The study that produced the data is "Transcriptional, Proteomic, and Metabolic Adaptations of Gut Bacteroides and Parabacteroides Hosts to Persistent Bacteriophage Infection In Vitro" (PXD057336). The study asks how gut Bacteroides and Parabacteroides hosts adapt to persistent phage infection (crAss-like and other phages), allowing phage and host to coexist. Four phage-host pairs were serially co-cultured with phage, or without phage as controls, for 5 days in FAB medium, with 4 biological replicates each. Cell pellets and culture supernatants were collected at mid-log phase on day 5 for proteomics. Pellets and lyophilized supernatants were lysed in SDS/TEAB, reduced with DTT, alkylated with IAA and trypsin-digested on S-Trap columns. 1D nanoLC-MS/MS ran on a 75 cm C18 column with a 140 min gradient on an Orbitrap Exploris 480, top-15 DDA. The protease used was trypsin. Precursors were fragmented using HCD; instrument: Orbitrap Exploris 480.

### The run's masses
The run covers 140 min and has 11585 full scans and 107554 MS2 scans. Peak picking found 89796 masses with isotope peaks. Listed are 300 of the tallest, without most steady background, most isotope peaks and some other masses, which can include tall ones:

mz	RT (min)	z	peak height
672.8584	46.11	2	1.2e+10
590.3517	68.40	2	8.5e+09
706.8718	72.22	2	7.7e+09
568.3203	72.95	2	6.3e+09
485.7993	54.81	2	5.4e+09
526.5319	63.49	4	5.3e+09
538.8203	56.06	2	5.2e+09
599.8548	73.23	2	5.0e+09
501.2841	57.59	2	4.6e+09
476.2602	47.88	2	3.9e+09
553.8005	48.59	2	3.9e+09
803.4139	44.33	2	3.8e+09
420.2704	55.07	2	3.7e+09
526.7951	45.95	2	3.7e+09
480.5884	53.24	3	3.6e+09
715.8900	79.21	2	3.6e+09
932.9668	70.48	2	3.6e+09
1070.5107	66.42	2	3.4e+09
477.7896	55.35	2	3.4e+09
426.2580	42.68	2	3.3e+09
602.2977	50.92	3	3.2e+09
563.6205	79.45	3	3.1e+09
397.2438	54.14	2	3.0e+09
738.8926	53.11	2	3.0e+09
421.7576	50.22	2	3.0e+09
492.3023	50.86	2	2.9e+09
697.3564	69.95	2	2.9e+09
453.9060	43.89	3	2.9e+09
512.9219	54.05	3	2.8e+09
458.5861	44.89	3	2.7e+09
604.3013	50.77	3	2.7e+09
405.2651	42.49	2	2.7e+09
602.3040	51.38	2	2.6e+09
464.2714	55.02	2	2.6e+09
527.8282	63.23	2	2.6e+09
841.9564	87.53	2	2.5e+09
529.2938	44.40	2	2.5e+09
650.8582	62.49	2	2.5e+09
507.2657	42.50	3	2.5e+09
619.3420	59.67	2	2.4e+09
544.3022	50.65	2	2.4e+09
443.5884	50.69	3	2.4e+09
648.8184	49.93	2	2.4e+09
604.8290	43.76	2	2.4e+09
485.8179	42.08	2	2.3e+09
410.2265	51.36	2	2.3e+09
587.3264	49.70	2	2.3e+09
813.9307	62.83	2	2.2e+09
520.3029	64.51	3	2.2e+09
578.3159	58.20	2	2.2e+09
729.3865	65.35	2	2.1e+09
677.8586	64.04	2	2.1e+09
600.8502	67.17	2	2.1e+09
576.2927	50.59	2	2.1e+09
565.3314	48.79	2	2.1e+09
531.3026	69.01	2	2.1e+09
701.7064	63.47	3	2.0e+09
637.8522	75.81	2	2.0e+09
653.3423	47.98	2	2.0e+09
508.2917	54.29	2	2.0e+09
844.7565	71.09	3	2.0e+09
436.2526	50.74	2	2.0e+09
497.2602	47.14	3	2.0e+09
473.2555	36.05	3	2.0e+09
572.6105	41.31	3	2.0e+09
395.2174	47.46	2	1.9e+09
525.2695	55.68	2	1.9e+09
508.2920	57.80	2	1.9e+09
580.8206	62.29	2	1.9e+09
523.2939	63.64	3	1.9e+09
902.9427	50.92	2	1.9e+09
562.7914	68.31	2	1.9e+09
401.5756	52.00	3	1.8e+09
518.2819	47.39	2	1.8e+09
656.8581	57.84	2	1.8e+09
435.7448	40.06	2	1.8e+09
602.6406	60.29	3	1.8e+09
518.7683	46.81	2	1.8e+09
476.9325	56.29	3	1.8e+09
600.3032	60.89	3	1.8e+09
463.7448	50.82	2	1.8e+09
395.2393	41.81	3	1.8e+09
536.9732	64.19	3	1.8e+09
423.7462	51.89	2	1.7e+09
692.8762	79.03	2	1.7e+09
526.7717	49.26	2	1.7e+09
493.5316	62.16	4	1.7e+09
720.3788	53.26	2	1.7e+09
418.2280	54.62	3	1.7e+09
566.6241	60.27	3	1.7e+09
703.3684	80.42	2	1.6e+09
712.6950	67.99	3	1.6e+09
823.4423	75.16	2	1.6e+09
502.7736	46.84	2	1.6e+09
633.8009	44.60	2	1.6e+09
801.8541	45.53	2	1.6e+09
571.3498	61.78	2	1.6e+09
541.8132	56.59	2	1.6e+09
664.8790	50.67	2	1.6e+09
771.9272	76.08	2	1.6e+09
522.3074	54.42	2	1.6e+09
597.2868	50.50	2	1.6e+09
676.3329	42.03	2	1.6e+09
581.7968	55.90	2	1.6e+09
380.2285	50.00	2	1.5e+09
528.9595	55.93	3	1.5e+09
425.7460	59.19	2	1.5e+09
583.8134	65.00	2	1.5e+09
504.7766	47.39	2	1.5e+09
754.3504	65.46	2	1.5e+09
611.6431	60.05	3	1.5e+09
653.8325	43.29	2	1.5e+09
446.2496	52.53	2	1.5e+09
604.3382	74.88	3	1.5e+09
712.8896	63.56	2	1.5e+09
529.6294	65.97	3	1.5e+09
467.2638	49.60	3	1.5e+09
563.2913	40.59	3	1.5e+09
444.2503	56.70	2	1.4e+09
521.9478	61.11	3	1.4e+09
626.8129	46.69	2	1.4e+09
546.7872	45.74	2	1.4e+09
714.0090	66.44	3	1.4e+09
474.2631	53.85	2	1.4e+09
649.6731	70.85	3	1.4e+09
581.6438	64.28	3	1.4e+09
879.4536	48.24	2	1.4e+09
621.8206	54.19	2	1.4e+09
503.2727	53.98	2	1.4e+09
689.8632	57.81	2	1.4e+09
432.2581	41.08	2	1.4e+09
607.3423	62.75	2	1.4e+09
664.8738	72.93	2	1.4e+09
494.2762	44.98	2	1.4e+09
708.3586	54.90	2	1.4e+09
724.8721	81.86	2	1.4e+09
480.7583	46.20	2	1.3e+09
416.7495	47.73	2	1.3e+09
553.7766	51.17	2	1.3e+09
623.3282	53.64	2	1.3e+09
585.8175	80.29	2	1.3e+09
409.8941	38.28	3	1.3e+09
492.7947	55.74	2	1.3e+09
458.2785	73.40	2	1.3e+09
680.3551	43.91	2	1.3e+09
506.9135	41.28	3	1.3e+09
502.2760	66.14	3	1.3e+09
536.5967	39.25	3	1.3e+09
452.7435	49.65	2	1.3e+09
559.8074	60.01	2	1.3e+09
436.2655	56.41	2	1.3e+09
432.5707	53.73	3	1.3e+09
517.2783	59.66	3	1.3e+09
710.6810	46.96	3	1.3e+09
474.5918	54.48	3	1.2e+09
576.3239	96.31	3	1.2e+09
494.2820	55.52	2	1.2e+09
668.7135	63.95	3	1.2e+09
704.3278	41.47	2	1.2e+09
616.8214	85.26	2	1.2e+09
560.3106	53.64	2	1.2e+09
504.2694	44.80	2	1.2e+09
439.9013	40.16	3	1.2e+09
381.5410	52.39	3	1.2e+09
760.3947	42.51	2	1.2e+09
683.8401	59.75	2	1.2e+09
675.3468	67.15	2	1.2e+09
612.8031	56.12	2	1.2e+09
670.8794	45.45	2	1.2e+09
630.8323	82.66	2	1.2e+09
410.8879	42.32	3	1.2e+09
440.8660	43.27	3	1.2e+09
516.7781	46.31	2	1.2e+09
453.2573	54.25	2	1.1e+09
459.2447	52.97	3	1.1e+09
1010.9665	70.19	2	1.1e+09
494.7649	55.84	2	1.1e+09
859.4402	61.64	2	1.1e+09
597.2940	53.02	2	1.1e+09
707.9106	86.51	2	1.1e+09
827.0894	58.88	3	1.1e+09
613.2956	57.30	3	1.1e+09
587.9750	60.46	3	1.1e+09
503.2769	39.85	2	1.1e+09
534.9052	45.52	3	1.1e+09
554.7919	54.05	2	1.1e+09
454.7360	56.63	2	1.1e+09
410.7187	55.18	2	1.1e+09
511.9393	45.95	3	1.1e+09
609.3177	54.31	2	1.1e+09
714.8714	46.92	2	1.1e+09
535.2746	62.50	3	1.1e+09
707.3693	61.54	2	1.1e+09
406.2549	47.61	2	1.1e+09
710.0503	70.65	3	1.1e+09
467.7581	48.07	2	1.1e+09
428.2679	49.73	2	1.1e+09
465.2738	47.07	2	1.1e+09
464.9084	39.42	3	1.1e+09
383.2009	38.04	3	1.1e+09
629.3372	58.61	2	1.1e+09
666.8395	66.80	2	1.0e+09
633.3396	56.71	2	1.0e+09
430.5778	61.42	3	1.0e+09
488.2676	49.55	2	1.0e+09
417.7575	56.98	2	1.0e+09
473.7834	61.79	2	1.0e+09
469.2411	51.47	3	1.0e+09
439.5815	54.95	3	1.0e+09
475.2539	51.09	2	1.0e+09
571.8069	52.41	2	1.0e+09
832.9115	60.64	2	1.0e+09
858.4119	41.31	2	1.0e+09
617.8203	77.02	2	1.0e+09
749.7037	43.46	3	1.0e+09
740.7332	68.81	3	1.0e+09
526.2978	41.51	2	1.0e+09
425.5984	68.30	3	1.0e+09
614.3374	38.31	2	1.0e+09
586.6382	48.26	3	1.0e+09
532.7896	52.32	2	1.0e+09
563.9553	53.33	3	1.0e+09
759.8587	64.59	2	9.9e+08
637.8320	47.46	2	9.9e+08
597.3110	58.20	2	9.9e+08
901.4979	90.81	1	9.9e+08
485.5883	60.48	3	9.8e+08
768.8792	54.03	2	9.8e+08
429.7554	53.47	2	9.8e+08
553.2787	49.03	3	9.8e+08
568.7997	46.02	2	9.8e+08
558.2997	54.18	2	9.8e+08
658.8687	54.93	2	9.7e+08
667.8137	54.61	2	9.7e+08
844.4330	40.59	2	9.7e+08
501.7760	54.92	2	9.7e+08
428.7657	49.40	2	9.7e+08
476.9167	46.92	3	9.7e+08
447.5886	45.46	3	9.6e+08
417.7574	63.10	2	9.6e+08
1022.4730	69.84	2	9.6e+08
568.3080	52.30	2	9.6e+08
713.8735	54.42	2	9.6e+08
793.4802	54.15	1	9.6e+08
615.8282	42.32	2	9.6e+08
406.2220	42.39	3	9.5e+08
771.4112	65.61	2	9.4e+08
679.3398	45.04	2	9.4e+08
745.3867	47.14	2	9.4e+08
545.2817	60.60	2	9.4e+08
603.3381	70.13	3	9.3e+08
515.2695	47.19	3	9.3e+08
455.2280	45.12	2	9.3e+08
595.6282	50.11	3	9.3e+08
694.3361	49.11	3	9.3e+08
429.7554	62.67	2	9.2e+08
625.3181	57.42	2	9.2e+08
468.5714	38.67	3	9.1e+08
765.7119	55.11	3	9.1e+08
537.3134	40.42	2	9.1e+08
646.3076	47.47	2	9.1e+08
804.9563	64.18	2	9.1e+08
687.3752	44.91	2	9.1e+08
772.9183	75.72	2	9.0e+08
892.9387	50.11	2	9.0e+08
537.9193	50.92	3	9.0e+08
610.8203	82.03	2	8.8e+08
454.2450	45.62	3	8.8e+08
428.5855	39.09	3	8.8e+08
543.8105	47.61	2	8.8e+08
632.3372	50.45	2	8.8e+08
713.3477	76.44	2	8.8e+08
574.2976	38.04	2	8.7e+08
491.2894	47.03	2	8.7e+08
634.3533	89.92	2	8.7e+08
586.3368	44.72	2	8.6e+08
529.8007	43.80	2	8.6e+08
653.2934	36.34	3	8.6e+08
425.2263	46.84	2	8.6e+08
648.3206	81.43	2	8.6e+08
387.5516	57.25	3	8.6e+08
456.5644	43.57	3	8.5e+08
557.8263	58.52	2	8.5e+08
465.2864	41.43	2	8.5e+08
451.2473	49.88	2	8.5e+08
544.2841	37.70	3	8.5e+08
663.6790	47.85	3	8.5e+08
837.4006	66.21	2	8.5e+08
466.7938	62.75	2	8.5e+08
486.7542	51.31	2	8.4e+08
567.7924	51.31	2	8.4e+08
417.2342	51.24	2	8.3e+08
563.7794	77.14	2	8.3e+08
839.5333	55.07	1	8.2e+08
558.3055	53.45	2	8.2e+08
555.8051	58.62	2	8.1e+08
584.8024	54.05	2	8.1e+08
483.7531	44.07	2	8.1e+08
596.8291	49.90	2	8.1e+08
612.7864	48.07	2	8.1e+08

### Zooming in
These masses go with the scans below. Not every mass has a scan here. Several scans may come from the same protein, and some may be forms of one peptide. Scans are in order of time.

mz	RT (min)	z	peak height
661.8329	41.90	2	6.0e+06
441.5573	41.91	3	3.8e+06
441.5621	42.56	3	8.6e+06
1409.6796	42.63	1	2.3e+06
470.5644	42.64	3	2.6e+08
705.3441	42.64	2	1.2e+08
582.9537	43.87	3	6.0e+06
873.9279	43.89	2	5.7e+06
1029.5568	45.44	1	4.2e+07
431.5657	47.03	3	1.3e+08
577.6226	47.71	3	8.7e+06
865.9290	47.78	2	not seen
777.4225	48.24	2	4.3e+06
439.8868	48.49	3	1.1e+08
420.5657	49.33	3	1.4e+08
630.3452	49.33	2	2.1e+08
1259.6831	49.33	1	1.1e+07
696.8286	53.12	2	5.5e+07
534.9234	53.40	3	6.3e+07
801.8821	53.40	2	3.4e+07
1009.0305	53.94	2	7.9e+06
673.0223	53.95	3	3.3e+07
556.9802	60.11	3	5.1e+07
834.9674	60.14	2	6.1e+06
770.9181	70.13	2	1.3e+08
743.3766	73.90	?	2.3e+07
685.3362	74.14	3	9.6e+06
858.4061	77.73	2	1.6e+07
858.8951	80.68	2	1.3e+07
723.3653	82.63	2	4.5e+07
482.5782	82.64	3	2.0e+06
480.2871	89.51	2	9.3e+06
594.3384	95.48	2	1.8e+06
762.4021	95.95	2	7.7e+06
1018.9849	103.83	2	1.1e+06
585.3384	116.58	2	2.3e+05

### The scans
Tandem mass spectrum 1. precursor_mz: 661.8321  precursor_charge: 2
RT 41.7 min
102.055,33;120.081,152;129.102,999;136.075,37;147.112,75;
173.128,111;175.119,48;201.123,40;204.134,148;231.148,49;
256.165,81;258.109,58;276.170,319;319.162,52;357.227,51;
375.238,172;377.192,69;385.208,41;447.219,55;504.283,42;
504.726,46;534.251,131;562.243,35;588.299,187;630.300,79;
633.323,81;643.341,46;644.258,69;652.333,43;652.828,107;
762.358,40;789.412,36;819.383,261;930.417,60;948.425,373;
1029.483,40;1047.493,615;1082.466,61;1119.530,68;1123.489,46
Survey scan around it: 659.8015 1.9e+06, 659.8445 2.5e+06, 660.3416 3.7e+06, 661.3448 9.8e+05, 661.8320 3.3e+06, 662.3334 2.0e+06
Likeliest peptide: FKVEGEVSGADGK 99%
Source protein: DUF4369 domain-containing protein (EAJ06_00860, A0A415AEL4, Bacteroides intestinalis)
Fragment ions:
y1-18	129.102
y11	1047.493
y10	948.425
b2	276.170
y9	819.383
y12^2	588.299
b3	375.238
immonium F	120.081
y2	204.134
y6	534.251
parent-18^2	652.828
y7	633.323
y1	147.112
b11	1119.530
y10-18	930.417
y5	447.219
y3	319.162
b3-18	357.227
b4	504.283
y8	762.358
y11-18	1029.483
b7	789.412
immonium E	102.055

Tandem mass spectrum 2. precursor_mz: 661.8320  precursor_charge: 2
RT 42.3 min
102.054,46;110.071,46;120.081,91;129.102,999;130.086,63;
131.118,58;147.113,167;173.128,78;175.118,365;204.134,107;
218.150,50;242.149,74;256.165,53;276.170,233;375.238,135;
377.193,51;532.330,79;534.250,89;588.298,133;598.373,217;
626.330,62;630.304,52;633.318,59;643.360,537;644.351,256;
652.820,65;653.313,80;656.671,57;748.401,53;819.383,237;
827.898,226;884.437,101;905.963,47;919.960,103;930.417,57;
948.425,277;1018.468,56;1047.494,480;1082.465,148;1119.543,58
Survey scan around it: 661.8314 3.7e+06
The same precursor as scan 1. The peaks in common include scan 1's y1, y2, y6, y7, y9, y10, y11 and y12^2.
Likeliest peptide: FKVEGEVSGADGK 99%
Source protein: DUF4369 domain-containing protein (EAJ06_00860, A0A415AEL4, Bacteroides intestinalis)
Fragment ions:
y1-18	129.102
y11	1047.494
y10	948.425
y9	819.383
b2	276.170
y1	147.113
b3	375.238
y12^2	588.298
y2	204.134
immonium F	120.081
y6	534.250
parent-17^2	653.313
parent-18^2	652.820
y1-17	130.086
y7	633.318
y10-18	930.417
immonium E	102.054

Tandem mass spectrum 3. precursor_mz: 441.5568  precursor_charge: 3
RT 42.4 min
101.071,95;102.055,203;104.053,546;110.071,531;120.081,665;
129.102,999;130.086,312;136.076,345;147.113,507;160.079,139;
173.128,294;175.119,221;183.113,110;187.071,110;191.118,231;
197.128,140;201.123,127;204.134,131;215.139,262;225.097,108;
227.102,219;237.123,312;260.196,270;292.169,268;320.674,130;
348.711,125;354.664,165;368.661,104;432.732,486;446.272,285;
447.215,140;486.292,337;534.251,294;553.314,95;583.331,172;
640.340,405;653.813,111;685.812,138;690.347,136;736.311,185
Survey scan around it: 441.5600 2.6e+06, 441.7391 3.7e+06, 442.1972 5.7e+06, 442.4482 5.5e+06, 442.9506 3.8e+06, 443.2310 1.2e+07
The same neutral mass as scan 2, at another charge and at about the same time. Recurring here: that scan's y1, y2 and y6.
Likeliest peptide: FKVEGEVSGADGK 90%
Source protein: DUF4369 domain-containing protein (EAJ06_00860, A0A415AEL4, Bacteroides intestinalis)
Fragment ions:
y1-18	129.102
immonium F	120.081
y1	147.113
y1-17	130.086
y6	534.251
immonium E	102.055
y5	447.215
b6	690.347
y2	204.134

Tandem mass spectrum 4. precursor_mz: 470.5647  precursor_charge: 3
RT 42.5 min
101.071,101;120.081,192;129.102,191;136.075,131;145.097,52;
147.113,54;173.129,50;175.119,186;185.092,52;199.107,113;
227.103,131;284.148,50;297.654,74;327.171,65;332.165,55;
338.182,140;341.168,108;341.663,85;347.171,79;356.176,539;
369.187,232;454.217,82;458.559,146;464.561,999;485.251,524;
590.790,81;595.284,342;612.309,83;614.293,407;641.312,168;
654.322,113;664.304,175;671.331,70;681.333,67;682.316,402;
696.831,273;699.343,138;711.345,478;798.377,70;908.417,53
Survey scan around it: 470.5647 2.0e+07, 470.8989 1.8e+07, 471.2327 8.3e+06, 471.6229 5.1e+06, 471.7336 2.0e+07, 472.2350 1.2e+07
Likeliest peptide: QTRPESPEFYR 99%
Source protein: DUF4369 domain-containing protein (EAJ06_00860, A0A415AEL4, Bacteroides intestinalis)
Fragment ions:
parent-18^3	464.561
y5^2	356.176
y3	485.251
y5	711.345
y4	614.293
b6-17	682.316
b5-17	595.284
b3-17	369.187
immonium F	120.081
y1	175.119
y10^2	641.312
y2	338.182
b6	699.343
internal-PE	227.103
immonium Y	136.075
internal-PE-28	199.107
b6-18^2	341.168
a1	101.071
b6-17^2	341.663
b5	612.309
b8-18^2	454.217
y9^2	590.790
y5-18^2	347.171
b5-18^2	297.654
y6	798.377
b6-18	681.333
b8-17	908.417
internal-SP	185.092

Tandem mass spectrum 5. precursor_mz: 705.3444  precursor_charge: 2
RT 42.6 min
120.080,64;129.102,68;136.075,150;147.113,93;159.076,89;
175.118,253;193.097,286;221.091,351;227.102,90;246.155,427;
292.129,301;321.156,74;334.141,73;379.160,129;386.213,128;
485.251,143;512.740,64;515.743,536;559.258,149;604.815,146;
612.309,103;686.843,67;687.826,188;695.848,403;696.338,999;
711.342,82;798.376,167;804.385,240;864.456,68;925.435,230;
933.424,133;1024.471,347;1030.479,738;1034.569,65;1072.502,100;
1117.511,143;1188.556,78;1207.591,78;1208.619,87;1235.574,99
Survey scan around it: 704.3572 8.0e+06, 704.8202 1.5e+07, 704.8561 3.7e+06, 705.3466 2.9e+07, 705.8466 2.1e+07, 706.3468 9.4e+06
Same neutral mass as scan 4, at another charge and at about the same time. Recurring here: that scan's b5, y1, y3, y5 and y6.
Likeliest peptide: QTRPESPEFYR 99%
Source protein: DUF4369 domain-containing protein (EAJ06_00860, A0A415AEL4, Bacteroides intestinalis)
Fragment ions:
parent-18^2	696.338
y8	1024.471
y1	175.118
b8	925.435
y6	798.376
immonium Y	136.075
y3	485.251
b3	386.213
b5	612.309
b9	1072.502
b10	1235.574
y5	711.342
y2-17	321.156
y8^2	512.740
immonium F	120.080

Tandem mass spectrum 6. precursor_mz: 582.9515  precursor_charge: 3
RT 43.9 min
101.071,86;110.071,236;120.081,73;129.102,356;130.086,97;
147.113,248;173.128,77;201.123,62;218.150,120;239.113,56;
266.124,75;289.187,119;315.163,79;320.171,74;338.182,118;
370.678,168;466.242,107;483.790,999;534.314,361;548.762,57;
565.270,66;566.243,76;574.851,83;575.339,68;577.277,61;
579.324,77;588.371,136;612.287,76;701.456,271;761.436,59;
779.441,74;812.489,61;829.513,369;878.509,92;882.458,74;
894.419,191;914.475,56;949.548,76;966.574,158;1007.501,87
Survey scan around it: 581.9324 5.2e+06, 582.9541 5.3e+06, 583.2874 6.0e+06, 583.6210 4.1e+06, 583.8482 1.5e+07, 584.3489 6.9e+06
Likeliest peptide: KM[Oxidation]QAHQIGADVFEEK 90%
Source protein: DUF4369 domain-containing protein (EAJ06_00860, A0A415AEL4, Bacteroides intestinalis)
Fragment ions:
y1-18	129.102
y1	147.113
immonium H	110.071
y8	894.419
b6^2	370.678
y1-17	130.086
y9	1007.501
immonium Q	101.071
b5	612.287
immonium F	120.081
parent-17^3	577.277
b10^2	548.762
Apparently also in the isolation window: VTHQISLVAAK/2 at m/z 583.85, with b2 201.123, y2 218.150, y3 289.187, b3 338.182, b4 466.242, b5 579.324, y6 588.371, y7 701.456, b7 779.441, y8 829.513, b8 878.509, b9 949.548, y9 966.574

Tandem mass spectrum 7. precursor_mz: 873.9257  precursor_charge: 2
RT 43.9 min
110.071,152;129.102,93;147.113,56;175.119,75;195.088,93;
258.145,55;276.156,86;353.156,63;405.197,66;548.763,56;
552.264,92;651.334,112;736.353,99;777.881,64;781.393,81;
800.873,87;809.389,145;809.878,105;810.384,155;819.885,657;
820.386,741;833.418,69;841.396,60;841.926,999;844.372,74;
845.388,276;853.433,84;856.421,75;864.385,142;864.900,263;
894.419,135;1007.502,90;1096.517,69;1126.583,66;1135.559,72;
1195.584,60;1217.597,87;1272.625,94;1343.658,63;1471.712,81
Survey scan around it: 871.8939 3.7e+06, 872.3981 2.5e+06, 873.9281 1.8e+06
Same neutral mass as scan 6, at another charge and at about the same time. Recurring here: scan 6's b10^2, y1, y8 and y9.
Likeliest peptide: KM[Oxidation]QAHQIGADVFEEK 99%
Source protein: DUF4369 domain-containing protein (EAJ06_00860, A0A415AEL4, Bacteroides intestinalis)
Fragment ions:
parent-64^2	841.926
y14^2 isotope	810.384
immonium H	110.071
y8	894.419
y5	651.334
y14^2	809.878
b13^2	736.353
y11	1272.625
y1-18	129.102
y4	552.264
y9	1007.502
b14^2	800.873
y2	276.156
b7	853.433
y10	1135.559
b10	1096.517
y3	405.197
y14-64^2	777.881
y12	1343.658
b11	1195.584
y1	147.113
b10^2	548.763
y2-18	258.145

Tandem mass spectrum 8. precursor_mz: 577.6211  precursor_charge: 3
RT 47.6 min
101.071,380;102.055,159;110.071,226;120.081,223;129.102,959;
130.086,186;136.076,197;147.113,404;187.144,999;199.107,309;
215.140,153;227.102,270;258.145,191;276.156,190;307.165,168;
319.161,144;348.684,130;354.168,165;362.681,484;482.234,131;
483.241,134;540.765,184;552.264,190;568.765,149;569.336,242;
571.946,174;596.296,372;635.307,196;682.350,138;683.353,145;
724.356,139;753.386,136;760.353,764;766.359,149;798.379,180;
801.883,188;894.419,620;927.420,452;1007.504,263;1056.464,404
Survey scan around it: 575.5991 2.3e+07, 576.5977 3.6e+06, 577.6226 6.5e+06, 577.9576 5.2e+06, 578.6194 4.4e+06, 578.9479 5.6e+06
Against scan 6, the neutral mass is about 15.99 Da lighter. Shared peaks include scan 6's y1, y8 and y9. Shifted by that mass, divided by the ion's charge: that scan's b5 to 596.296, b6^2 to 362.681, b10^2 to 540.765.
Likeliest peptide: KMQAHQIGADVFEEK 99%
Source protein: DUF4369 domain-containing protein (EAJ06_00860, A0A415AEL4, Bacteroides intestinalis)
Fragment ions:
y1-18	129.102
y8	894.419
b6^2	362.681
y1	147.113
immonium Q	101.071
b5	596.296
y9	1007.504
immonium H	110.071
immonium F	120.081
y2-18	258.145
y2	276.156
y4	552.264
y14^2	801.883
y1-17	130.086
b10^2	540.765
parent-17^3	571.946
b6-17^2	354.168
immonium E	102.055
y6	766.359
b6	724.356

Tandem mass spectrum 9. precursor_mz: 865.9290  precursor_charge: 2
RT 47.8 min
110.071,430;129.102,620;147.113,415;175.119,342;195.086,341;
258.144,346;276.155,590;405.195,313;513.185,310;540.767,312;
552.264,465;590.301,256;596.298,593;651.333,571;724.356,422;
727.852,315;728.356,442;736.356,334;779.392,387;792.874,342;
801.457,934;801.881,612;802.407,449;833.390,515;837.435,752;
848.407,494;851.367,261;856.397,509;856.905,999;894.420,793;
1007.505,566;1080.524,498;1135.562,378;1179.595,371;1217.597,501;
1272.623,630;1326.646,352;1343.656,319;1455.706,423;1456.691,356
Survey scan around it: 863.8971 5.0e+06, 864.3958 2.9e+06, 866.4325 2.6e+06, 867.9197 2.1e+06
The same neutral mass as scan 8, at another charge and at about the same time. Recurring here: that scan's b6, b10^2, y1, y2, y4, y8, y9 and y14^2.
Likeliest peptide: KMQAHQIGADVFEEK 99%
Source protein: DUF4369 domain-containing protein (EAJ06_00860, A0A415AEL4, Bacteroides intestinalis)
Fragment ions:
y8	894.420
b7	837.435
y11	1272.623
y1-18	129.102
y14^2	801.881
b5	596.298
y2	276.155
y5	651.333
y9	1007.505
b10	1080.524
y4	552.264
b13^2	728.356
immonium H	110.071
b13	1455.706
b6	724.356
y1	147.113
y10	1135.562
b11	1179.595
y2-18	258.144
b14^2	792.874
y13^2	736.356
y12	1343.656
y13-17^2	727.852
y3	405.195
b10^2	540.767
b11^2	590.301

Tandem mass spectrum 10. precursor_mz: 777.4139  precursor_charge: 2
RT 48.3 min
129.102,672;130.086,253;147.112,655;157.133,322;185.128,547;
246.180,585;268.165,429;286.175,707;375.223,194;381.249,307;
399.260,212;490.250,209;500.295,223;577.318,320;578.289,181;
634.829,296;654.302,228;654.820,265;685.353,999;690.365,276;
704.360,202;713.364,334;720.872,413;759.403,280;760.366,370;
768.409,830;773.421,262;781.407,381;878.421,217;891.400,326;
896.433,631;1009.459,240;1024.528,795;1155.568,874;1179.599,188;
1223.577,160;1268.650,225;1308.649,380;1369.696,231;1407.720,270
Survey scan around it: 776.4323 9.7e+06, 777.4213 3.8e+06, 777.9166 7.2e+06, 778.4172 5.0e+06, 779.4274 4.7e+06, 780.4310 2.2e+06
Likeliest peptide: LATLMKDYKDEVK 99%
Source protein: DUF4369 domain-containing protein (EAJ06_00860, A0A415AEL4, Bacteroides intestinalis)
Fragment ions:
y11^2	685.353
y9	1155.568
parent-18^2	768.409
y8	1024.528
b3	286.175
y1-18	129.102
y1	147.112
y7	896.433
y2	246.180
b2	185.128
b3-18	268.165
y12^2	720.872
y6	781.407
b11	1308.649
a2	157.133
b4-18	381.249
y10^2	634.829
b12	1407.720
b11^2	654.820
b7	773.421
y1-17	130.086
y11	1369.696
y10	1268.650
y7-18	878.421
b4	399.260
y4	490.250
b12^2	704.360
y3	375.223
b10	1179.599
y9^2	578.289

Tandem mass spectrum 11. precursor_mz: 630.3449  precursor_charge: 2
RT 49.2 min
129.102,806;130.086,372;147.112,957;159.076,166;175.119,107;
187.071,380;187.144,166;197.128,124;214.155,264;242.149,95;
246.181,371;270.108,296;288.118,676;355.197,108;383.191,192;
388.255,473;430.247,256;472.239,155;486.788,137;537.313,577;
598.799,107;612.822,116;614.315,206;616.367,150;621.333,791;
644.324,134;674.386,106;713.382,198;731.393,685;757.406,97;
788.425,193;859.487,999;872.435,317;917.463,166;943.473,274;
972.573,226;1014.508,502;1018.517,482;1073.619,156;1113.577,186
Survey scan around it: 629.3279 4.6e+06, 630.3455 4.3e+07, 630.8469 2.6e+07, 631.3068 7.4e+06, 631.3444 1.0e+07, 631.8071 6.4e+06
Likeliest peptide: GETIKDLDAAVK 99%
Source protein: DUF4369 domain-containing protein (EAJ06_00860, A0A415AEL4, Bacteroides intestinalis)
Fragment ions:
y8	859.487
y1	147.112
y1-18	129.102
parent-18^2	621.333
y7	731.393
b3	288.118
y10^2	537.313
b10	1014.508
y4	388.255
b2	187.071
y1-17	130.086
y2	246.181
b8	872.435
b3-18	270.108
b9	943.473
y8^2	430.247
y9	972.573
y7-18	713.382
b4-18	383.191
b11	1113.577
a2	159.076
y10	1073.619
b9^2	472.239
y6	616.367
y9^2	486.788
b6	644.324
b7	757.406
Apparently also in the isolation window: QITENTDAVIR/2 at m/z 630.33, with y1 175.119, b2 242.149, y6 674.386, y7 788.425, y8 917.463, y9 1018.517

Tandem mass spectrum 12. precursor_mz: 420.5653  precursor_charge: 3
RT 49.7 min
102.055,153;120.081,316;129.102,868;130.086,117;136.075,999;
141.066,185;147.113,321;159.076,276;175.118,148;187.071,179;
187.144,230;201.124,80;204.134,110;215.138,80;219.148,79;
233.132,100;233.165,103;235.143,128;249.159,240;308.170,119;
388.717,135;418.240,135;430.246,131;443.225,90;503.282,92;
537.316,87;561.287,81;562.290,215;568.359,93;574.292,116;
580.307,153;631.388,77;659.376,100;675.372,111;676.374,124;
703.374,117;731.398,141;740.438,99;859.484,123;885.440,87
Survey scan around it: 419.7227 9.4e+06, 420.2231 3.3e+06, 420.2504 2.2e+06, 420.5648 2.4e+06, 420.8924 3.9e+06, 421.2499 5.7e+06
Same neutral mass as scan 11, in a different charge state and at about the same time. Shared peaks include scan 11's b2, y1, y7, y8, y8^2 and y10^2.
Likeliest peptide: GETIKDLDAAVK 90%
Source protein: DUF4369 domain-containing protein (EAJ06_00860, A0A415AEL4, Bacteroides intestinalis)
Fragment ions:
y1-18	129.102
y1	147.113
a2	159.076
b2	187.071
immonium E	102.055
y7	731.398
y8^2	430.246
y8	859.484
y1-17	130.086
y5	503.282
y10^2	537.316

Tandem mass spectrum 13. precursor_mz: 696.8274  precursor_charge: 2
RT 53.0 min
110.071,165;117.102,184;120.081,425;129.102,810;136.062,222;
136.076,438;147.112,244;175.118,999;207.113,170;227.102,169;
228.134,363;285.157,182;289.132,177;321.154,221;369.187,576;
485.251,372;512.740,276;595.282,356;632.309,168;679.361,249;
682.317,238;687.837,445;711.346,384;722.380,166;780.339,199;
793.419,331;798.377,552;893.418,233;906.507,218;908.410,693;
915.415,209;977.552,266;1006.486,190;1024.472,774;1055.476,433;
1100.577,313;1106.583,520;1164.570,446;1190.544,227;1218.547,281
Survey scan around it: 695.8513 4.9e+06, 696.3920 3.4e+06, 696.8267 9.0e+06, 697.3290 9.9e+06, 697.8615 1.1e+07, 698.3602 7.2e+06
Compared with scan 4, the neutral mass is about 17.03 Da lighter. Shared peaks include scan 4's y1, y3, y5 and y6. Moved by the same mass: that scan's b5 to 595.282, b6 to 682.317.
Likeliest peptide: [Gln->pyro-Glu]-QTRPESPEFYR 99%
Source protein: DUF4369 domain-containing protein (EAJ06_00860, A0A415AEL4, Bacteroides intestinalis)
Fragment ions:
y1	175.118
y8	1024.472
b8	908.410
b3	369.187
y6	798.377
immonium Y	136.076
b9	1055.476
immonium F	120.081
y5	711.346
y3	485.251
b5	595.282
b10	1218.547
y8^2	512.740
b6	682.317
a10	1190.544
y2-17	321.154
internal-PE	227.102
y10-18^2	632.309

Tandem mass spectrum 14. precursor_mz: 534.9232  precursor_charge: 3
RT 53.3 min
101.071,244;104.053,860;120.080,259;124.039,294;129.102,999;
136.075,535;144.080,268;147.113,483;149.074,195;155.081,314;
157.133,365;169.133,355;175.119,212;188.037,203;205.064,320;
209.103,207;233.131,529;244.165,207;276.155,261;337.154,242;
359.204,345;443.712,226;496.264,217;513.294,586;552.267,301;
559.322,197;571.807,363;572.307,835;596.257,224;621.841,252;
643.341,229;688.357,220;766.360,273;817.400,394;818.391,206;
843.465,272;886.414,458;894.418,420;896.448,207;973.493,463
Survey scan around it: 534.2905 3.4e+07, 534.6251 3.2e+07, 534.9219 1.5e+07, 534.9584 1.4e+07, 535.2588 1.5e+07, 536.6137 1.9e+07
Relative to scan 8, the neutral mass is about 128.09 Da lighter. The peaks in common include that scan's y1, y2, y4 and y8. Moved by the same mass: that scan's b6 to 596.257 (b5 here).
Likeliest peptide: MQAHQIGADVFEEK 90%
Source protein: DUF4369 domain-containing protein (EAJ06_00860, A0A415AEL4, Bacteroides intestinalis)
Fragment ions:
y1-18	129.102
immonium M	104.053
y1	147.113
y8	894.418
y4	552.267
b7	766.360
y2	276.155
immonium F	120.080
immonium Q	101.071
b5	596.257

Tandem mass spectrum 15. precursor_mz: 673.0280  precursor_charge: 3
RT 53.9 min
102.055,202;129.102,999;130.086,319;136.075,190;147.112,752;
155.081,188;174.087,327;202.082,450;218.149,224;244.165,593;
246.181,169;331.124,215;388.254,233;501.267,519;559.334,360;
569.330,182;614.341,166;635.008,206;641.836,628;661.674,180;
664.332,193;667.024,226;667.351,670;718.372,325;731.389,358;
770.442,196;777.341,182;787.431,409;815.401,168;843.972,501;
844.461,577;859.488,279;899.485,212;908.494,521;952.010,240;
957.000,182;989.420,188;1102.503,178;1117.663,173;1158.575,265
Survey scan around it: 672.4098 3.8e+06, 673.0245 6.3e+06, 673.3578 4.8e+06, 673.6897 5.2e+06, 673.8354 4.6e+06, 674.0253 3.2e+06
Compared with scan 11, the neutral mass is about 757.39 Da heavier. Recurring here: scan 11's y1, y2, y4, y7 and y8.
Likeliest peptide: NSELSARGETIKDLDAAVK 90%
Source protein: DUF4369 domain-containing protein (EAJ06_00860, A0A415AEL4, Bacteroides intestinalis)
Fragment ions:
y1-18	129.102
y1	147.112
parent-17^3	667.351
y17^2	908.494
y16^2	843.972
b2	202.082
y15^2	787.431
y7	731.389
a2	174.087
y1-17	130.086
y8	859.488
b11	1158.575
y18^2	952.010
y4	388.254
parent-18^3	667.024
b3	331.124
y17-18^2	899.485
y18^3	635.008
immonium E	102.055
y2	246.181
b8	815.401

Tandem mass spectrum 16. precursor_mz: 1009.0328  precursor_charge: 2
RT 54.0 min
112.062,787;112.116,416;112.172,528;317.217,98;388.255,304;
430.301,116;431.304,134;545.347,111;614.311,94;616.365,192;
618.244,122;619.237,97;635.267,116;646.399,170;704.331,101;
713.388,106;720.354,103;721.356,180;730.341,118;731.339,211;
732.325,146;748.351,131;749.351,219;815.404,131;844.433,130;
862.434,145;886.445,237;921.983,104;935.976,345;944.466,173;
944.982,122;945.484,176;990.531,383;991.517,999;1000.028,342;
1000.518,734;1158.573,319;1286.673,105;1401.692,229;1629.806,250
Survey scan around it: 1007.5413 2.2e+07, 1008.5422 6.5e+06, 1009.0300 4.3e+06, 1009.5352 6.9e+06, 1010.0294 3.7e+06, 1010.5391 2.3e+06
Same neutral mass as scan 15, at another charge and at about the same time. Shared peaks include scan 15's b8, b11 and y4.
Likeliest peptide: NSELSARGETIKDLDAAVK 90%
Source protein: DUF4369 domain-containing protein (EAJ06_00860, A0A415AEL4, Bacteroides intestinalis)
Fragment ions:
parent-17^2	1000.518
b18^2	935.976
parent-18^2	1000.028
b11	1158.573
y4	388.255
b15	1629.806
b17^2	886.445
b13	1401.692
y6	616.365
b8	815.404
y7-18	713.388
b12	1286.673
y3	317.217

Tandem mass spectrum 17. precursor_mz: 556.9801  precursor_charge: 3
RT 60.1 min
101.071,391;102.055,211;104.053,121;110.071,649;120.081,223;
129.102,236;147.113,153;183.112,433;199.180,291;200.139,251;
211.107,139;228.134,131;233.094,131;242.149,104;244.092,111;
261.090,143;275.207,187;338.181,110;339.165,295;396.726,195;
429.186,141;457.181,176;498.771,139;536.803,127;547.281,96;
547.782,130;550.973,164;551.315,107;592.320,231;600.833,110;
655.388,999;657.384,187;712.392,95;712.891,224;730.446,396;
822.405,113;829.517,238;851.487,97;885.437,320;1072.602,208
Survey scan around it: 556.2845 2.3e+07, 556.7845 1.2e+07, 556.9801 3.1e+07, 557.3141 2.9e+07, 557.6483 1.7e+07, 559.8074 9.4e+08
Likeliest peptide: QVQLQNEVNELVKK 99%
Source protein: DUF4369 domain-containing protein (EAJ06_00860, A0A415AEL4, Bacteroides intestinalis)
Fragment ions:
y6	730.446
a1	101.071
b3-17	339.165
a2	200.139
y7	829.517
y1-18	129.102
y10-17^2	592.320
y12-17^2	712.891
immonium E	102.055
y9	1072.602
y2	275.207
parent-18^3	550.973
y1	147.113
b2-17	211.107
b2	228.134
y9^2	536.803
b7-18	822.405
internal-NE	244.092
y10^2	600.833
b3-18	338.181
internal-QL	242.149
y12-18^2	712.392

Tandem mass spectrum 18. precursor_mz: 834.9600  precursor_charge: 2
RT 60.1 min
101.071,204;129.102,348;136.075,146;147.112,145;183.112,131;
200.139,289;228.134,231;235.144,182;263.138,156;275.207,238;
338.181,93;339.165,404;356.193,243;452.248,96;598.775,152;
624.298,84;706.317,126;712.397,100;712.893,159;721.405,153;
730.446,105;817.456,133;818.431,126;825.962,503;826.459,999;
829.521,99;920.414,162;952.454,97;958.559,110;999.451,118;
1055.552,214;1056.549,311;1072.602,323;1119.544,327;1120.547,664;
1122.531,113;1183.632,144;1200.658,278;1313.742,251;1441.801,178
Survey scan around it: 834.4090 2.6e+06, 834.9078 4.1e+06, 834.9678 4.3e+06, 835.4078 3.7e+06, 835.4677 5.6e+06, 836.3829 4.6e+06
The same neutral mass as scan 17, in a different charge state and at about the same time. Recurring here: scan 17's b2, y1, y2, y6, y7 and y9.
Likeliest peptide: QVQLQNEVNELVKK 90%
Source protein: DUF4369 domain-containing protein (EAJ06_00860, A0A415AEL4, Bacteroides intestinalis)
Fragment ions:
parent-17^2	826.459
parent-18^2	825.962
b3-17	339.165
y1-18	129.102
y9	1072.602
a2	200.139
y10	1200.658
y11	1313.742
b3	356.193
y2	275.207
b2	228.134
a1	101.071
y12	1441.801
y12-17^2	712.893
y12^2	721.405
y1	147.112
y10-17	1183.632
y8	958.559
y6	730.446
y12-18^2	712.397
y7	829.521
b4-17	452.248
b3-18	338.181

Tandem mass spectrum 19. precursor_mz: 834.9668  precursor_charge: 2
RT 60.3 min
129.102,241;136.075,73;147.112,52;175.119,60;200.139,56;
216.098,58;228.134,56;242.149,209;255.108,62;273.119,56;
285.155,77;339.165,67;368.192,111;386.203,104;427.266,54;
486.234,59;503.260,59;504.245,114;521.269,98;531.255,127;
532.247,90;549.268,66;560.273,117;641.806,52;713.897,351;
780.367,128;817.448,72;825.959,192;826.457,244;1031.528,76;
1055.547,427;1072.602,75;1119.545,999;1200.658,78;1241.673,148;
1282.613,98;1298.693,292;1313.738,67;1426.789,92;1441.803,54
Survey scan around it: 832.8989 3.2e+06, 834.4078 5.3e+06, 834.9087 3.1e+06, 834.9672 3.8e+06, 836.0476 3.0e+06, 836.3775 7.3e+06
The same neutral mass as scan 17, at another charge and at about the same time. Recurring here: that scan's b2, y1 and y9.
Likeliest peptide: QVQLQNEVNELVKK 90%
Source protein: DUF4369 domain-containing protein (EAJ06_00860, A0A415AEL4, Bacteroides intestinalis)
Fragment ions:
parent-17^2	826.457
y1-18	129.102
parent-18^2	825.959
y10	1200.658
y9	1072.602
b3-17	339.165
y11	1313.738
a2	200.139
b2	228.134
y12	1441.803
y1	147.112
Apparently also in the isolation window: LGNTYPEITQM[Oxidation]QTR/2 at m/z 834.40, with y1 175.119, b3 285.155, b4 386.203, b5 549.268, y6 780.367, y9 1119.545, y10 1282.613

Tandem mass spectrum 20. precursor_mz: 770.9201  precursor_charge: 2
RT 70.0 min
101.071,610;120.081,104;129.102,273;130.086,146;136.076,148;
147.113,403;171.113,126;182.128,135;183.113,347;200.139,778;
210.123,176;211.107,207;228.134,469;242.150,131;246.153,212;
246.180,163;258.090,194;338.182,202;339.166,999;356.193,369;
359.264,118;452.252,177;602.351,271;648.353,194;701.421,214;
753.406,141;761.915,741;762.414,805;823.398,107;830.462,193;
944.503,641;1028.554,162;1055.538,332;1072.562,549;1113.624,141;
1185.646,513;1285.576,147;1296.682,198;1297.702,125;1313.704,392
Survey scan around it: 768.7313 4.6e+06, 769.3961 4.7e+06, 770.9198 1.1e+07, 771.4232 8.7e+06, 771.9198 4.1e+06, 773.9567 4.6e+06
Relative to scan 18, the neutral mass is about 128.08 Da lighter. Recurring here: scan 18's b2, b3 and y1. Shifted by that mass: scan 18's y6 to 602.351 (y5 here), y8 to 830.462 (y7 here), y9 to 944.503 (y8 here), y10 to 1072.562 (y9 here), y11 to 1185.646 (y10 here).
Likeliest peptide: QVQLQNEVNELVK 99%
Source protein: DUF4369 domain-containing protein (EAJ06_00860, A0A415AEL4, Bacteroides intestinalis)
Fragment ions:
b3-17	339.166
parent-18^2 isotope	762.414
a2	200.139
parent-18^2	761.915
y8	944.503
a1	101.071
y9	1072.562
y10	1185.646
b2	228.134
y1	147.113
y11	1313.704
b3	356.193
y9-17	1055.538
y1-18	129.102
y5	602.351
y6	701.421
b2-17	211.107
b3-18	338.182
y11-17	1296.682
y11-18^2	648.353
y7	830.462
b4-17	452.252
b2-18	210.123
y2	246.180
y1-17	130.086
internal-QL	242.150
y3	359.264
b7-17	823.398

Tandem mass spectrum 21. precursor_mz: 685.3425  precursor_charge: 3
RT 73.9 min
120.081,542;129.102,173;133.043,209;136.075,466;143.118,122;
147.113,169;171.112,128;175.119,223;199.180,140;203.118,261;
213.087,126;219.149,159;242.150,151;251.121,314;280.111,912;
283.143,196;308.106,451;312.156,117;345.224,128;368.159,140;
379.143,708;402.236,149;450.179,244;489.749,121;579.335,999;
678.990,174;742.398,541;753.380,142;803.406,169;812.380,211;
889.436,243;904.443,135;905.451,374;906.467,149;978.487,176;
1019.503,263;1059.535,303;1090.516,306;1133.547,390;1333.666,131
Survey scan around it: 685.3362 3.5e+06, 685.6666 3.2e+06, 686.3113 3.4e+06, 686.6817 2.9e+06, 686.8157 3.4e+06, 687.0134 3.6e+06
Likeliest peptide: C[Carbamidomethyl]FAAVATSLNNYYPHAVR 90%
Source protein: DUF4369 domain-containing protein (EAJ06_00860, A0A415AEL4, Bacteroides intestinalis)
Fragment ions:
y5	579.335
a2	280.111
b3	379.143
immonium F	120.081
y6	742.398
immonium Y	136.075
b2	308.106
y9	1133.547
y8	1019.503
b4	450.179
y1	175.119
a1	133.043
internal-AAV	242.150
y13^2	753.380
y11	1333.666
internal-AV	171.112
y3	345.224
internal-AV-28	143.118

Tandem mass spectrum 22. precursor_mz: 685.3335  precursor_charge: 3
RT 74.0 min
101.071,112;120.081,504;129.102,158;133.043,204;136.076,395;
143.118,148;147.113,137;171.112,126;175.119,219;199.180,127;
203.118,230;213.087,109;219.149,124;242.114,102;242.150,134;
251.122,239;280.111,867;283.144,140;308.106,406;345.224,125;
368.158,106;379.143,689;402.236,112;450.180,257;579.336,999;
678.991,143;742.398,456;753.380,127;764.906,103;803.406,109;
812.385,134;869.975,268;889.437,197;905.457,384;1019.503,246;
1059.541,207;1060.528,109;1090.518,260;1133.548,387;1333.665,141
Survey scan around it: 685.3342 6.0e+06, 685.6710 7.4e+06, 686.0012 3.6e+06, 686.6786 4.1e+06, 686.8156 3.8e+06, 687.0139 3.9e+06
The same precursor as scan 21 and at about the same time. Shared peaks include that scan's y1, y3, y5, y6, y8, y9, y11 and y13^2.
Likeliest peptide: C[Carbamidomethyl]FAAVATSLNNYYPHAVR 99%
Source protein: DUF4369 domain-containing protein (EAJ06_00860, A0A415AEL4, Bacteroides intestinalis)
Fragment ions:
y5	579.336
a2	280.111
b3	379.143
immonium F	120.081
y6	742.398
b2	308.106
immonium Y	136.076
y9	1133.548
y7	905.457
b4	450.180
y8	1019.503
y1	175.119
a1	133.043
internal-AV-28	143.118
y11	1333.665
internal-AAV	242.150
y13^2	753.380
internal-AV	171.112
y3	345.224

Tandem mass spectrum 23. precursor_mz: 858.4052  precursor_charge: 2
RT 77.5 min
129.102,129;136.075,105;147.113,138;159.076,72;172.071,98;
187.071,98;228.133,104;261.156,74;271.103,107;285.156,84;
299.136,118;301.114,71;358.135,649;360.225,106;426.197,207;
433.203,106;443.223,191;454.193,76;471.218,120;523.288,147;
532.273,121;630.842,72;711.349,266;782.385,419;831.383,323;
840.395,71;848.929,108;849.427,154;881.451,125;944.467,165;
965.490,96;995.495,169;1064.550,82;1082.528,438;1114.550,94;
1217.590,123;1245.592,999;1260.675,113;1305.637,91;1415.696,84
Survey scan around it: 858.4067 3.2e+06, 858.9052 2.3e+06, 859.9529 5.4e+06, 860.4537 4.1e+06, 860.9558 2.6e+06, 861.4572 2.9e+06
Likeliest peptide: DANGIYSNVAGMYNVK 99%
Source protein: DUF4369 domain-containing protein (EAJ06_00860, A0A415AEL4, Bacteroides intestinalis)
Fragment ions:
y11	1245.592
b4	358.135
y10	1082.528
y7	782.385
y6	711.349
a5	443.223
y9	995.495
y4	523.288
y1	147.113
y1-18	129.102
y8	881.451
b5	471.218
y3	360.225
immonium Y	136.075
internal-VAG	228.133
internal-NG	172.071
b2	187.071
y13	1415.696
internal-NGI	285.156
b5-17	454.193
a2	159.076
b3	301.114

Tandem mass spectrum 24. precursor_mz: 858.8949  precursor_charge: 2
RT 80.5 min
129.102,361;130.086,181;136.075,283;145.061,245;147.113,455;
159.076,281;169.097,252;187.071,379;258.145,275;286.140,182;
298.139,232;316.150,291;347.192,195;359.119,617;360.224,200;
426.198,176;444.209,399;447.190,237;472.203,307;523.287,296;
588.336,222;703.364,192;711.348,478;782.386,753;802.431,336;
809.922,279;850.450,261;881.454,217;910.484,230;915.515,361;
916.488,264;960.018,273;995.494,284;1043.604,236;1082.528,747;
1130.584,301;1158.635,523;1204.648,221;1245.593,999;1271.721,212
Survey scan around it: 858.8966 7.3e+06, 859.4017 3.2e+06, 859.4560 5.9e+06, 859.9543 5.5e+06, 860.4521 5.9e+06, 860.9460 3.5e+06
Compared with scan 23, this peptide measures about 0.98 Da heavier. The peaks in common include that scan's y3, y4, y6, y7, y8, y9, y10 and y11. Shifted by that mass: scan 23's b4 to 359.119, b5 to 472.203.
Likeliest peptide: DAN[Deamidated]GIYSNVAGMYNVK 98%
Source protein: DUF4369 domain-containing protein (EAJ06_00860, A0A415AEL4, Bacteroides intestinalis)
Fragment ions:
y11	1245.593
y7	782.386
y10	1082.528
b4	359.119
y6	711.348
y1	147.113
a5	444.209
b2	187.071
y1-18	129.102
b5	472.203
y4	523.287
y9	995.494
immonium Y	136.075
a2	159.076
y8	881.454
y3	360.224
internal-N[Deamidated]GI	286.140
y1-17	130.086

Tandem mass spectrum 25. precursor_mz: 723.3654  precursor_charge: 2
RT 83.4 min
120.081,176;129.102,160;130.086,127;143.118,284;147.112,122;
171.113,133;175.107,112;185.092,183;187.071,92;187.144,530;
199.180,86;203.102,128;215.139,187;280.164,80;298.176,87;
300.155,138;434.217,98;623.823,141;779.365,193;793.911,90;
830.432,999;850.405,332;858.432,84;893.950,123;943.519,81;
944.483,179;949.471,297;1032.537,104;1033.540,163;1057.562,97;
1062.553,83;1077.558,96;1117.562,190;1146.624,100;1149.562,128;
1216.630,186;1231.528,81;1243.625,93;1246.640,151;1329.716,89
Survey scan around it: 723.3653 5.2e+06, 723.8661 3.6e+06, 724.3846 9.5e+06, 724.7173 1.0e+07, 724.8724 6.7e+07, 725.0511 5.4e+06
Likeliest peptide: TTADNLPWIC[Carbamidomethyl]VR 90%
Source protein: DUF4369 domain-containing protein (EAJ06_00860, A0A415AEL4, Bacteroides intestinalis)
Fragment ions:
y6	830.432
b2-18	185.092
b2	203.102
a2	175.107
y3	434.217
y8	1057.562
y10	1243.625
y7	943.519

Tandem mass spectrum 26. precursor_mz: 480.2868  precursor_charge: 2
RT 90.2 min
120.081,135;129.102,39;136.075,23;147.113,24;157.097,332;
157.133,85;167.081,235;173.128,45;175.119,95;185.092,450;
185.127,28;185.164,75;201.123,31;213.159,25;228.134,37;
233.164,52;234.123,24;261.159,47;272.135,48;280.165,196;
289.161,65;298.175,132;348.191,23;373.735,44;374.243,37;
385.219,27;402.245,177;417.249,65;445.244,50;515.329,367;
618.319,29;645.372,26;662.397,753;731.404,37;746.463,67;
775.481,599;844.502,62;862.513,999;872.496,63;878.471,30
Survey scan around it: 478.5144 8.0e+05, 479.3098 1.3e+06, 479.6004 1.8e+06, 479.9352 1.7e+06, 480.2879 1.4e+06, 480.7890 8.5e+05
Likeliest peptide: PSLFLINR 98%
Source protein: DUF4369 domain-containing protein (EAJ06_00860, A0A415AEL4, Bacteroides intestinalis)
Fragment ions:
y7	862.513
y5	662.397
y6	775.481
b2	185.092
y4	515.329
a2	157.097
b2-18	167.081
b3-18	280.165
y3	402.245
immonium F	120.081
b3	298.175
y1	175.119
y2	289.161
a4	417.249
y7-18	844.502
internal-LF-28	233.164
b4	445.244
y2-17	272.135
internal-LF	261.159
internal-SL-28	173.128
internal-IN	228.134
internal-LFL	374.243
internal-SL	201.123
y3-17	385.219
y5-17	645.372
internal-SLF	348.191

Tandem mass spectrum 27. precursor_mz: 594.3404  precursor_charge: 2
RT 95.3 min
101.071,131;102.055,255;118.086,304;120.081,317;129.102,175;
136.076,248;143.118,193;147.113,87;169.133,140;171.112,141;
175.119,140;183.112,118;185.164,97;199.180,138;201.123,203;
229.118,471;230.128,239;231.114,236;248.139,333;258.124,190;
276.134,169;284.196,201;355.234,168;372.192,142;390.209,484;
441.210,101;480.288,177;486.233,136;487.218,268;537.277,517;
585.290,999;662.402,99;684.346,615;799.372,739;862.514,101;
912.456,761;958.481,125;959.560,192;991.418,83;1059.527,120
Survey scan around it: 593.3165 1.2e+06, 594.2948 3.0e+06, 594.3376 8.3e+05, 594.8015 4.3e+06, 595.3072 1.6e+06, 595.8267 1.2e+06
Relative to scan 26, the neutral mass is about 228.11 Da heavier. Recurring here: that scan's y1, y5 and y7.
Likeliest peptide: EVPSLFLINR 90%
Source protein: DUF4369 domain-containing protein (EAJ06_00860, A0A415AEL4, Bacteroides intestinalis)
Fragment ions:
b2	229.118
immonium F	120.081
a1	102.055
a2	201.123
y8	959.560
y8^2	480.288
y1	175.119
y7	862.514
y5	662.402
Apparently also in the isolation window: QFLDFFGTGR/2 at m/z 594.29, with b2 276.134, y4 390.209, y5 537.277, y6 684.346, y7 799.372, y8 912.456, y9 1059.527

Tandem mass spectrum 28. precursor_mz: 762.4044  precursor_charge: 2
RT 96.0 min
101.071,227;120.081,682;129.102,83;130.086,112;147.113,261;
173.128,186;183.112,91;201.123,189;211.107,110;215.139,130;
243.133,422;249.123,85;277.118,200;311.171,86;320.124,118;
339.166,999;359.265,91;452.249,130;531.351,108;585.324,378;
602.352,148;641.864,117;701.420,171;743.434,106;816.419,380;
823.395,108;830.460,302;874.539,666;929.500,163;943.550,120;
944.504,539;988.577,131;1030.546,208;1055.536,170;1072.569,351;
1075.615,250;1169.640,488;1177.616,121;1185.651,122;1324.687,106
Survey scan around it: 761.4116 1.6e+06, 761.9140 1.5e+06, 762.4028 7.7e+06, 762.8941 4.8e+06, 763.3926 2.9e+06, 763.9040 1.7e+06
Relative to scan 20, this peptide measures about 17.03 Da lighter. Recurring here: scan 20's y1, y3, y5, y6, y7, y8, y9 and y10. Shifted by that mass: that scan's b2 to 211.107, b3 to 339.166.
Likeliest peptide: [Gln->pyro-Glu]-QVQLQNEVNELVK 99%
Source protein: DUF4369 domain-containing protein (EAJ06_00860, A0A415AEL4, Bacteroides intestinalis)
Fragment ions:
b3	339.166
y8	944.504
internal-EL	243.133
y5-17	585.324
y9	1072.569
y7	830.460
y1	147.113
immonium Q	101.071
y6	701.420
y9-17	1055.536
y5	602.352
internal-EL-28	215.139
b4	452.249
y10	1185.651
y1-17	130.086
b2	211.107
b7	823.395
y3	359.265
a2	183.112
a3	311.171
y1-18	129.102
Apparently also in the isolation window: TVFFTIGSAELSPR/2 at m/z 762.90, with b2 201.123, y8 816.419, y9 929.500, y10 1030.546, y11 1177.616, y12 1324.687

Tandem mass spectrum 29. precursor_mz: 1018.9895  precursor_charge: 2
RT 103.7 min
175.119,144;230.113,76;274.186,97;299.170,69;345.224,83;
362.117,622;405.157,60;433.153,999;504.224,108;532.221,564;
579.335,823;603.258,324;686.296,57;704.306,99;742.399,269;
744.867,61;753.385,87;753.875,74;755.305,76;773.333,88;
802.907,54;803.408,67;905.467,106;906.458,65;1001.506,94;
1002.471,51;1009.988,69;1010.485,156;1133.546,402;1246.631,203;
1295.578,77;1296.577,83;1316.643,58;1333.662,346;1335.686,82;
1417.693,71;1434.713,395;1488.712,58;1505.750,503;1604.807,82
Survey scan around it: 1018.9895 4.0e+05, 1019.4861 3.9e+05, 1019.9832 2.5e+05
Relative to scan 22, the neutral mass is about 17.01 Da lighter. Shared peaks include that scan's y1, y3, y5, y6, y7, y9 and y11.
Likeliest peptide: C[Pyro-carbamidomethyl]FAAVATSLNNYYPHAVR 70%
Source protein: DUF4369 domain-containing protein (EAJ06_00860, A0A415AEL4, Bacteroides intestinalis), if the peptide is right
Fragment ions:
b4	433.153
y5	579.335
b3	362.117
b5	532.221
y13	1505.750
y9	1133.546
y12	1434.713
y11	1333.662
b6	603.258
y6	742.399
y10	1246.631
parent-18^2 isotope	1010.485
y1	175.119
a5	504.224
y7	905.467
b7	704.306
y2	274.186
b8-18	773.333
y3	345.224
b12 isotope	1296.577
y14	1604.807
b12	1295.578
y12-17	1417.693
parent-18^2	1009.988
y14^2 isotope	803.408
y13-17^2	744.867
a4	405.157
y13-17	1488.712
y11-17	1316.643
b7-18	686.296
y14^2	802.907
y8-17	1002.471

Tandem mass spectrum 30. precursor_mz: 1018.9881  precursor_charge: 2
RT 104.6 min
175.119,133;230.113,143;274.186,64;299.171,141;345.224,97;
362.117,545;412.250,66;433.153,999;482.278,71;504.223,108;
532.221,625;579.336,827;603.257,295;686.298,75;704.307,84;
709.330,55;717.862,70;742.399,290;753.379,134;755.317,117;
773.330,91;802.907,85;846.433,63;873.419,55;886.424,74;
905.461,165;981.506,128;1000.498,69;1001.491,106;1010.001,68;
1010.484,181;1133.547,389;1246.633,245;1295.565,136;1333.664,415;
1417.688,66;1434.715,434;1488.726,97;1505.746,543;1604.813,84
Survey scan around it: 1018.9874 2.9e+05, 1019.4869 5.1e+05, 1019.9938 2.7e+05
Relative to scan 22, this peptide measures about 17.02 Da lighter. Recurring here: scan 22's y1, y3, y5, y6, y7, y9, y11 and y13^2. Shifted by that mass: scan 22's b3 to 362.117, b4 to 433.153.
Likeliest peptide: C[Pyro-carbamidomethyl]FAAVATSLNNYYPHAVR 70%
Source protein: DUF4369 domain-containing protein (EAJ06_00860, A0A415AEL4, Bacteroides intestinalis), if the peptide is right
Fragment ions:
b4	433.153
y5	579.336
b5	532.221
b3	362.117
y13	1505.746
y12	1434.715
y11	1333.664
y9	1133.547
b6	603.257
y6	742.399
y10	1246.633
y7	905.461
b12	1295.565
y13^2	753.379
y1	175.119
a5	504.223
y13-17	1488.726
y3	345.224
b8-18	773.330
y14^2	802.907
y14	1604.813
b7	704.307
b7-18	686.298
y4	482.278
y12^2	717.862
y12-17	1417.688
y2	274.186

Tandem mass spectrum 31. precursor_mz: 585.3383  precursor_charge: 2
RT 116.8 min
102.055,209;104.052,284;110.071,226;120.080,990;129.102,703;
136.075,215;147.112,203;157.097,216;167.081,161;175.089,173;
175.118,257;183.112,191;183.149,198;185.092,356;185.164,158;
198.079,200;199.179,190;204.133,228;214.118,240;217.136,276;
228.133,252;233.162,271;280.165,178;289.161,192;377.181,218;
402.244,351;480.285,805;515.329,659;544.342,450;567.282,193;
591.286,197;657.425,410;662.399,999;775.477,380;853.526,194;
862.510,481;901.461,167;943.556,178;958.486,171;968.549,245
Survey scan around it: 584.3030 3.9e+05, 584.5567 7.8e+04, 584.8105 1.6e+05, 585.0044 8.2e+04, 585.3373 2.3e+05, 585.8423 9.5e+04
Likeliest peptide: [Gln->pyro-Glu]-QVPSIFLINR 99%
Source protein: a variant or close relative of DUF4369 domain-containing protein (EAJ06_00860, A0A415AEL4, Bacteroides intestinalis)
Fragment ions:
y5	662.399
immonium F	120.080
y8^2	480.285
y4	515.329
y7	862.510
y6	775.477
internal-PS	185.092
y3	402.244
y1	175.118
internal-IN	228.133
b4-18	377.181
internal-PS-28	157.097
y2	289.161
a2	183.112
a3	280.165
internal-PS-18	167.081

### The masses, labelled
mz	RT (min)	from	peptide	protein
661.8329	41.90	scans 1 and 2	FKVEGEVSGADGK	DUF4369 domain-containing protein (A0A415AEL4)
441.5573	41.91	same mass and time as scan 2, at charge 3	FKVEGEVSGADGK	DUF4369 domain-containing protein (A0A415AEL4)
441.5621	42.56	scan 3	FKVEGEVSGADGK	DUF4369 domain-containing protein (A0A415AEL4)
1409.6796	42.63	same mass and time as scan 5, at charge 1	QTRPESPEFYR	DUF4369 domain-containing protein (A0A415AEL4)
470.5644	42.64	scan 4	QTRPESPEFYR	DUF4369 domain-containing protein (A0A415AEL4)
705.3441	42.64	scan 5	QTRPESPEFYR	DUF4369 domain-containing protein (A0A415AEL4)
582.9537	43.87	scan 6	KM[Oxidation]QAHQIGADVFEEK	DUF4369 domain-containing protein (A0A415AEL4)
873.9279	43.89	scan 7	KM[Oxidation]QAHQIGADVFEEK	DUF4369 domain-containing protein (A0A415AEL4)
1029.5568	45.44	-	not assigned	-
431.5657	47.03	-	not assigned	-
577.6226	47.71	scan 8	KMQAHQIGADVFEEK	DUF4369 domain-containing protein (A0A415AEL4)
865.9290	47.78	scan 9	KMQAHQIGADVFEEK	DUF4369 domain-containing protein (A0A415AEL4)
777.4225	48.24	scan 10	LATLMKDYKDEVK	DUF4369 domain-containing protein (A0A415AEL4)
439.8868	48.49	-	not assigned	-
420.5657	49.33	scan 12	GETIKDLDAAVK	DUF4369 domain-containing protein (A0A415AEL4)
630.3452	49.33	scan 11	GETIKDLDAAVK	DUF4369 domain-containing protein (A0A415AEL4)
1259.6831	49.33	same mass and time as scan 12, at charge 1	GETIKDLDAAVK	DUF4369 domain-containing protein (A0A415AEL4)
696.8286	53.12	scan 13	[Gln->pyro-Glu]-QTRPESPEFYR	DUF4369 domain-containing protein (A0A415AEL4)
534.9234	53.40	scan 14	MQAHQIGADVFEEK	DUF4369 domain-containing protein (A0A415AEL4)
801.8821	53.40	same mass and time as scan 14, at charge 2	MQAHQIGADVFEEK	DUF4369 domain-containing protein (A0A415AEL4)
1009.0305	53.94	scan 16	NSELSARGETIKDLDAAVK	DUF4369 domain-containing protein (A0A415AEL4)
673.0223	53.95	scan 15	NSELSARGETIKDLDAAVK	DUF4369 domain-containing protein (A0A415AEL4)
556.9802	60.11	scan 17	QVQLQNEVNELVKK	DUF4369 domain-containing protein (A0A415AEL4)
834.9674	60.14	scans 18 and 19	QVQLQNEVNELVKK	DUF4369 domain-containing protein (A0A415AEL4)
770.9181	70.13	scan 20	QVQLQNEVNELVK	DUF4369 domain-containing protein (A0A415AEL4)
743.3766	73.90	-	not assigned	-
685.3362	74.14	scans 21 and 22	C[Carbamidomethyl]FAAVATSLNNYYPHAVR	DUF4369 domain-containing protein (A0A415AEL4)
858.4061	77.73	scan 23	DANGIYSNVAGMYNVK	DUF4369 domain-containing protein (A0A415AEL4)
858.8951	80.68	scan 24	DAN[Deamidated]GIYSNVAGMYNVK	DUF4369 domain-containing protein (A0A415AEL4)
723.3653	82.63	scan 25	TTADNLPWIC[Carbamidomethyl]VR	DUF4369 domain-containing protein (A0A415AEL4)
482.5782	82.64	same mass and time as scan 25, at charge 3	TTADNLPWIC[Carbamidomethyl]VR	DUF4369 domain-containing protein (A0A415AEL4)
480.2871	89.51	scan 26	PSLFLINR	DUF4369 domain-containing protein (A0A415AEL4)
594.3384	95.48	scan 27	EVPSLFLINR	DUF4369 domain-containing protein (A0A415AEL4)
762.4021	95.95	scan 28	[Gln->pyro-Glu]-QVQLQNEVNELVK	DUF4369 domain-containing protein (A0A415AEL4)
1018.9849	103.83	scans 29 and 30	C[Pyro-carbamidomethyl]FAAVATSLNNYYPHAVR (uncertain)	DUF4369 domain-containing protein (A0A415AEL4), if the peptide is right
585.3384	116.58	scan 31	[Gln->pyro-Glu]-QVPSIFLINR	a variant or close relative of DUF4369 domain-containing protein (A0A415AEL4)

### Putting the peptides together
- Scans 1, 2, 3, 4, 5, 6, 7, 8, 9, 10, 11, 12, 13, 14, 15, 16, 17, 18, 19, 20, 21, 22, 23, 24, 25, 26, 27, 28 and 31: 15 peptides of DUF4369 domain-containing protein (EAJ06_00860, A0A415AEL4, Bacteroides intestinalis) or of its close relatives. Scans 29 and 30 may belong here too.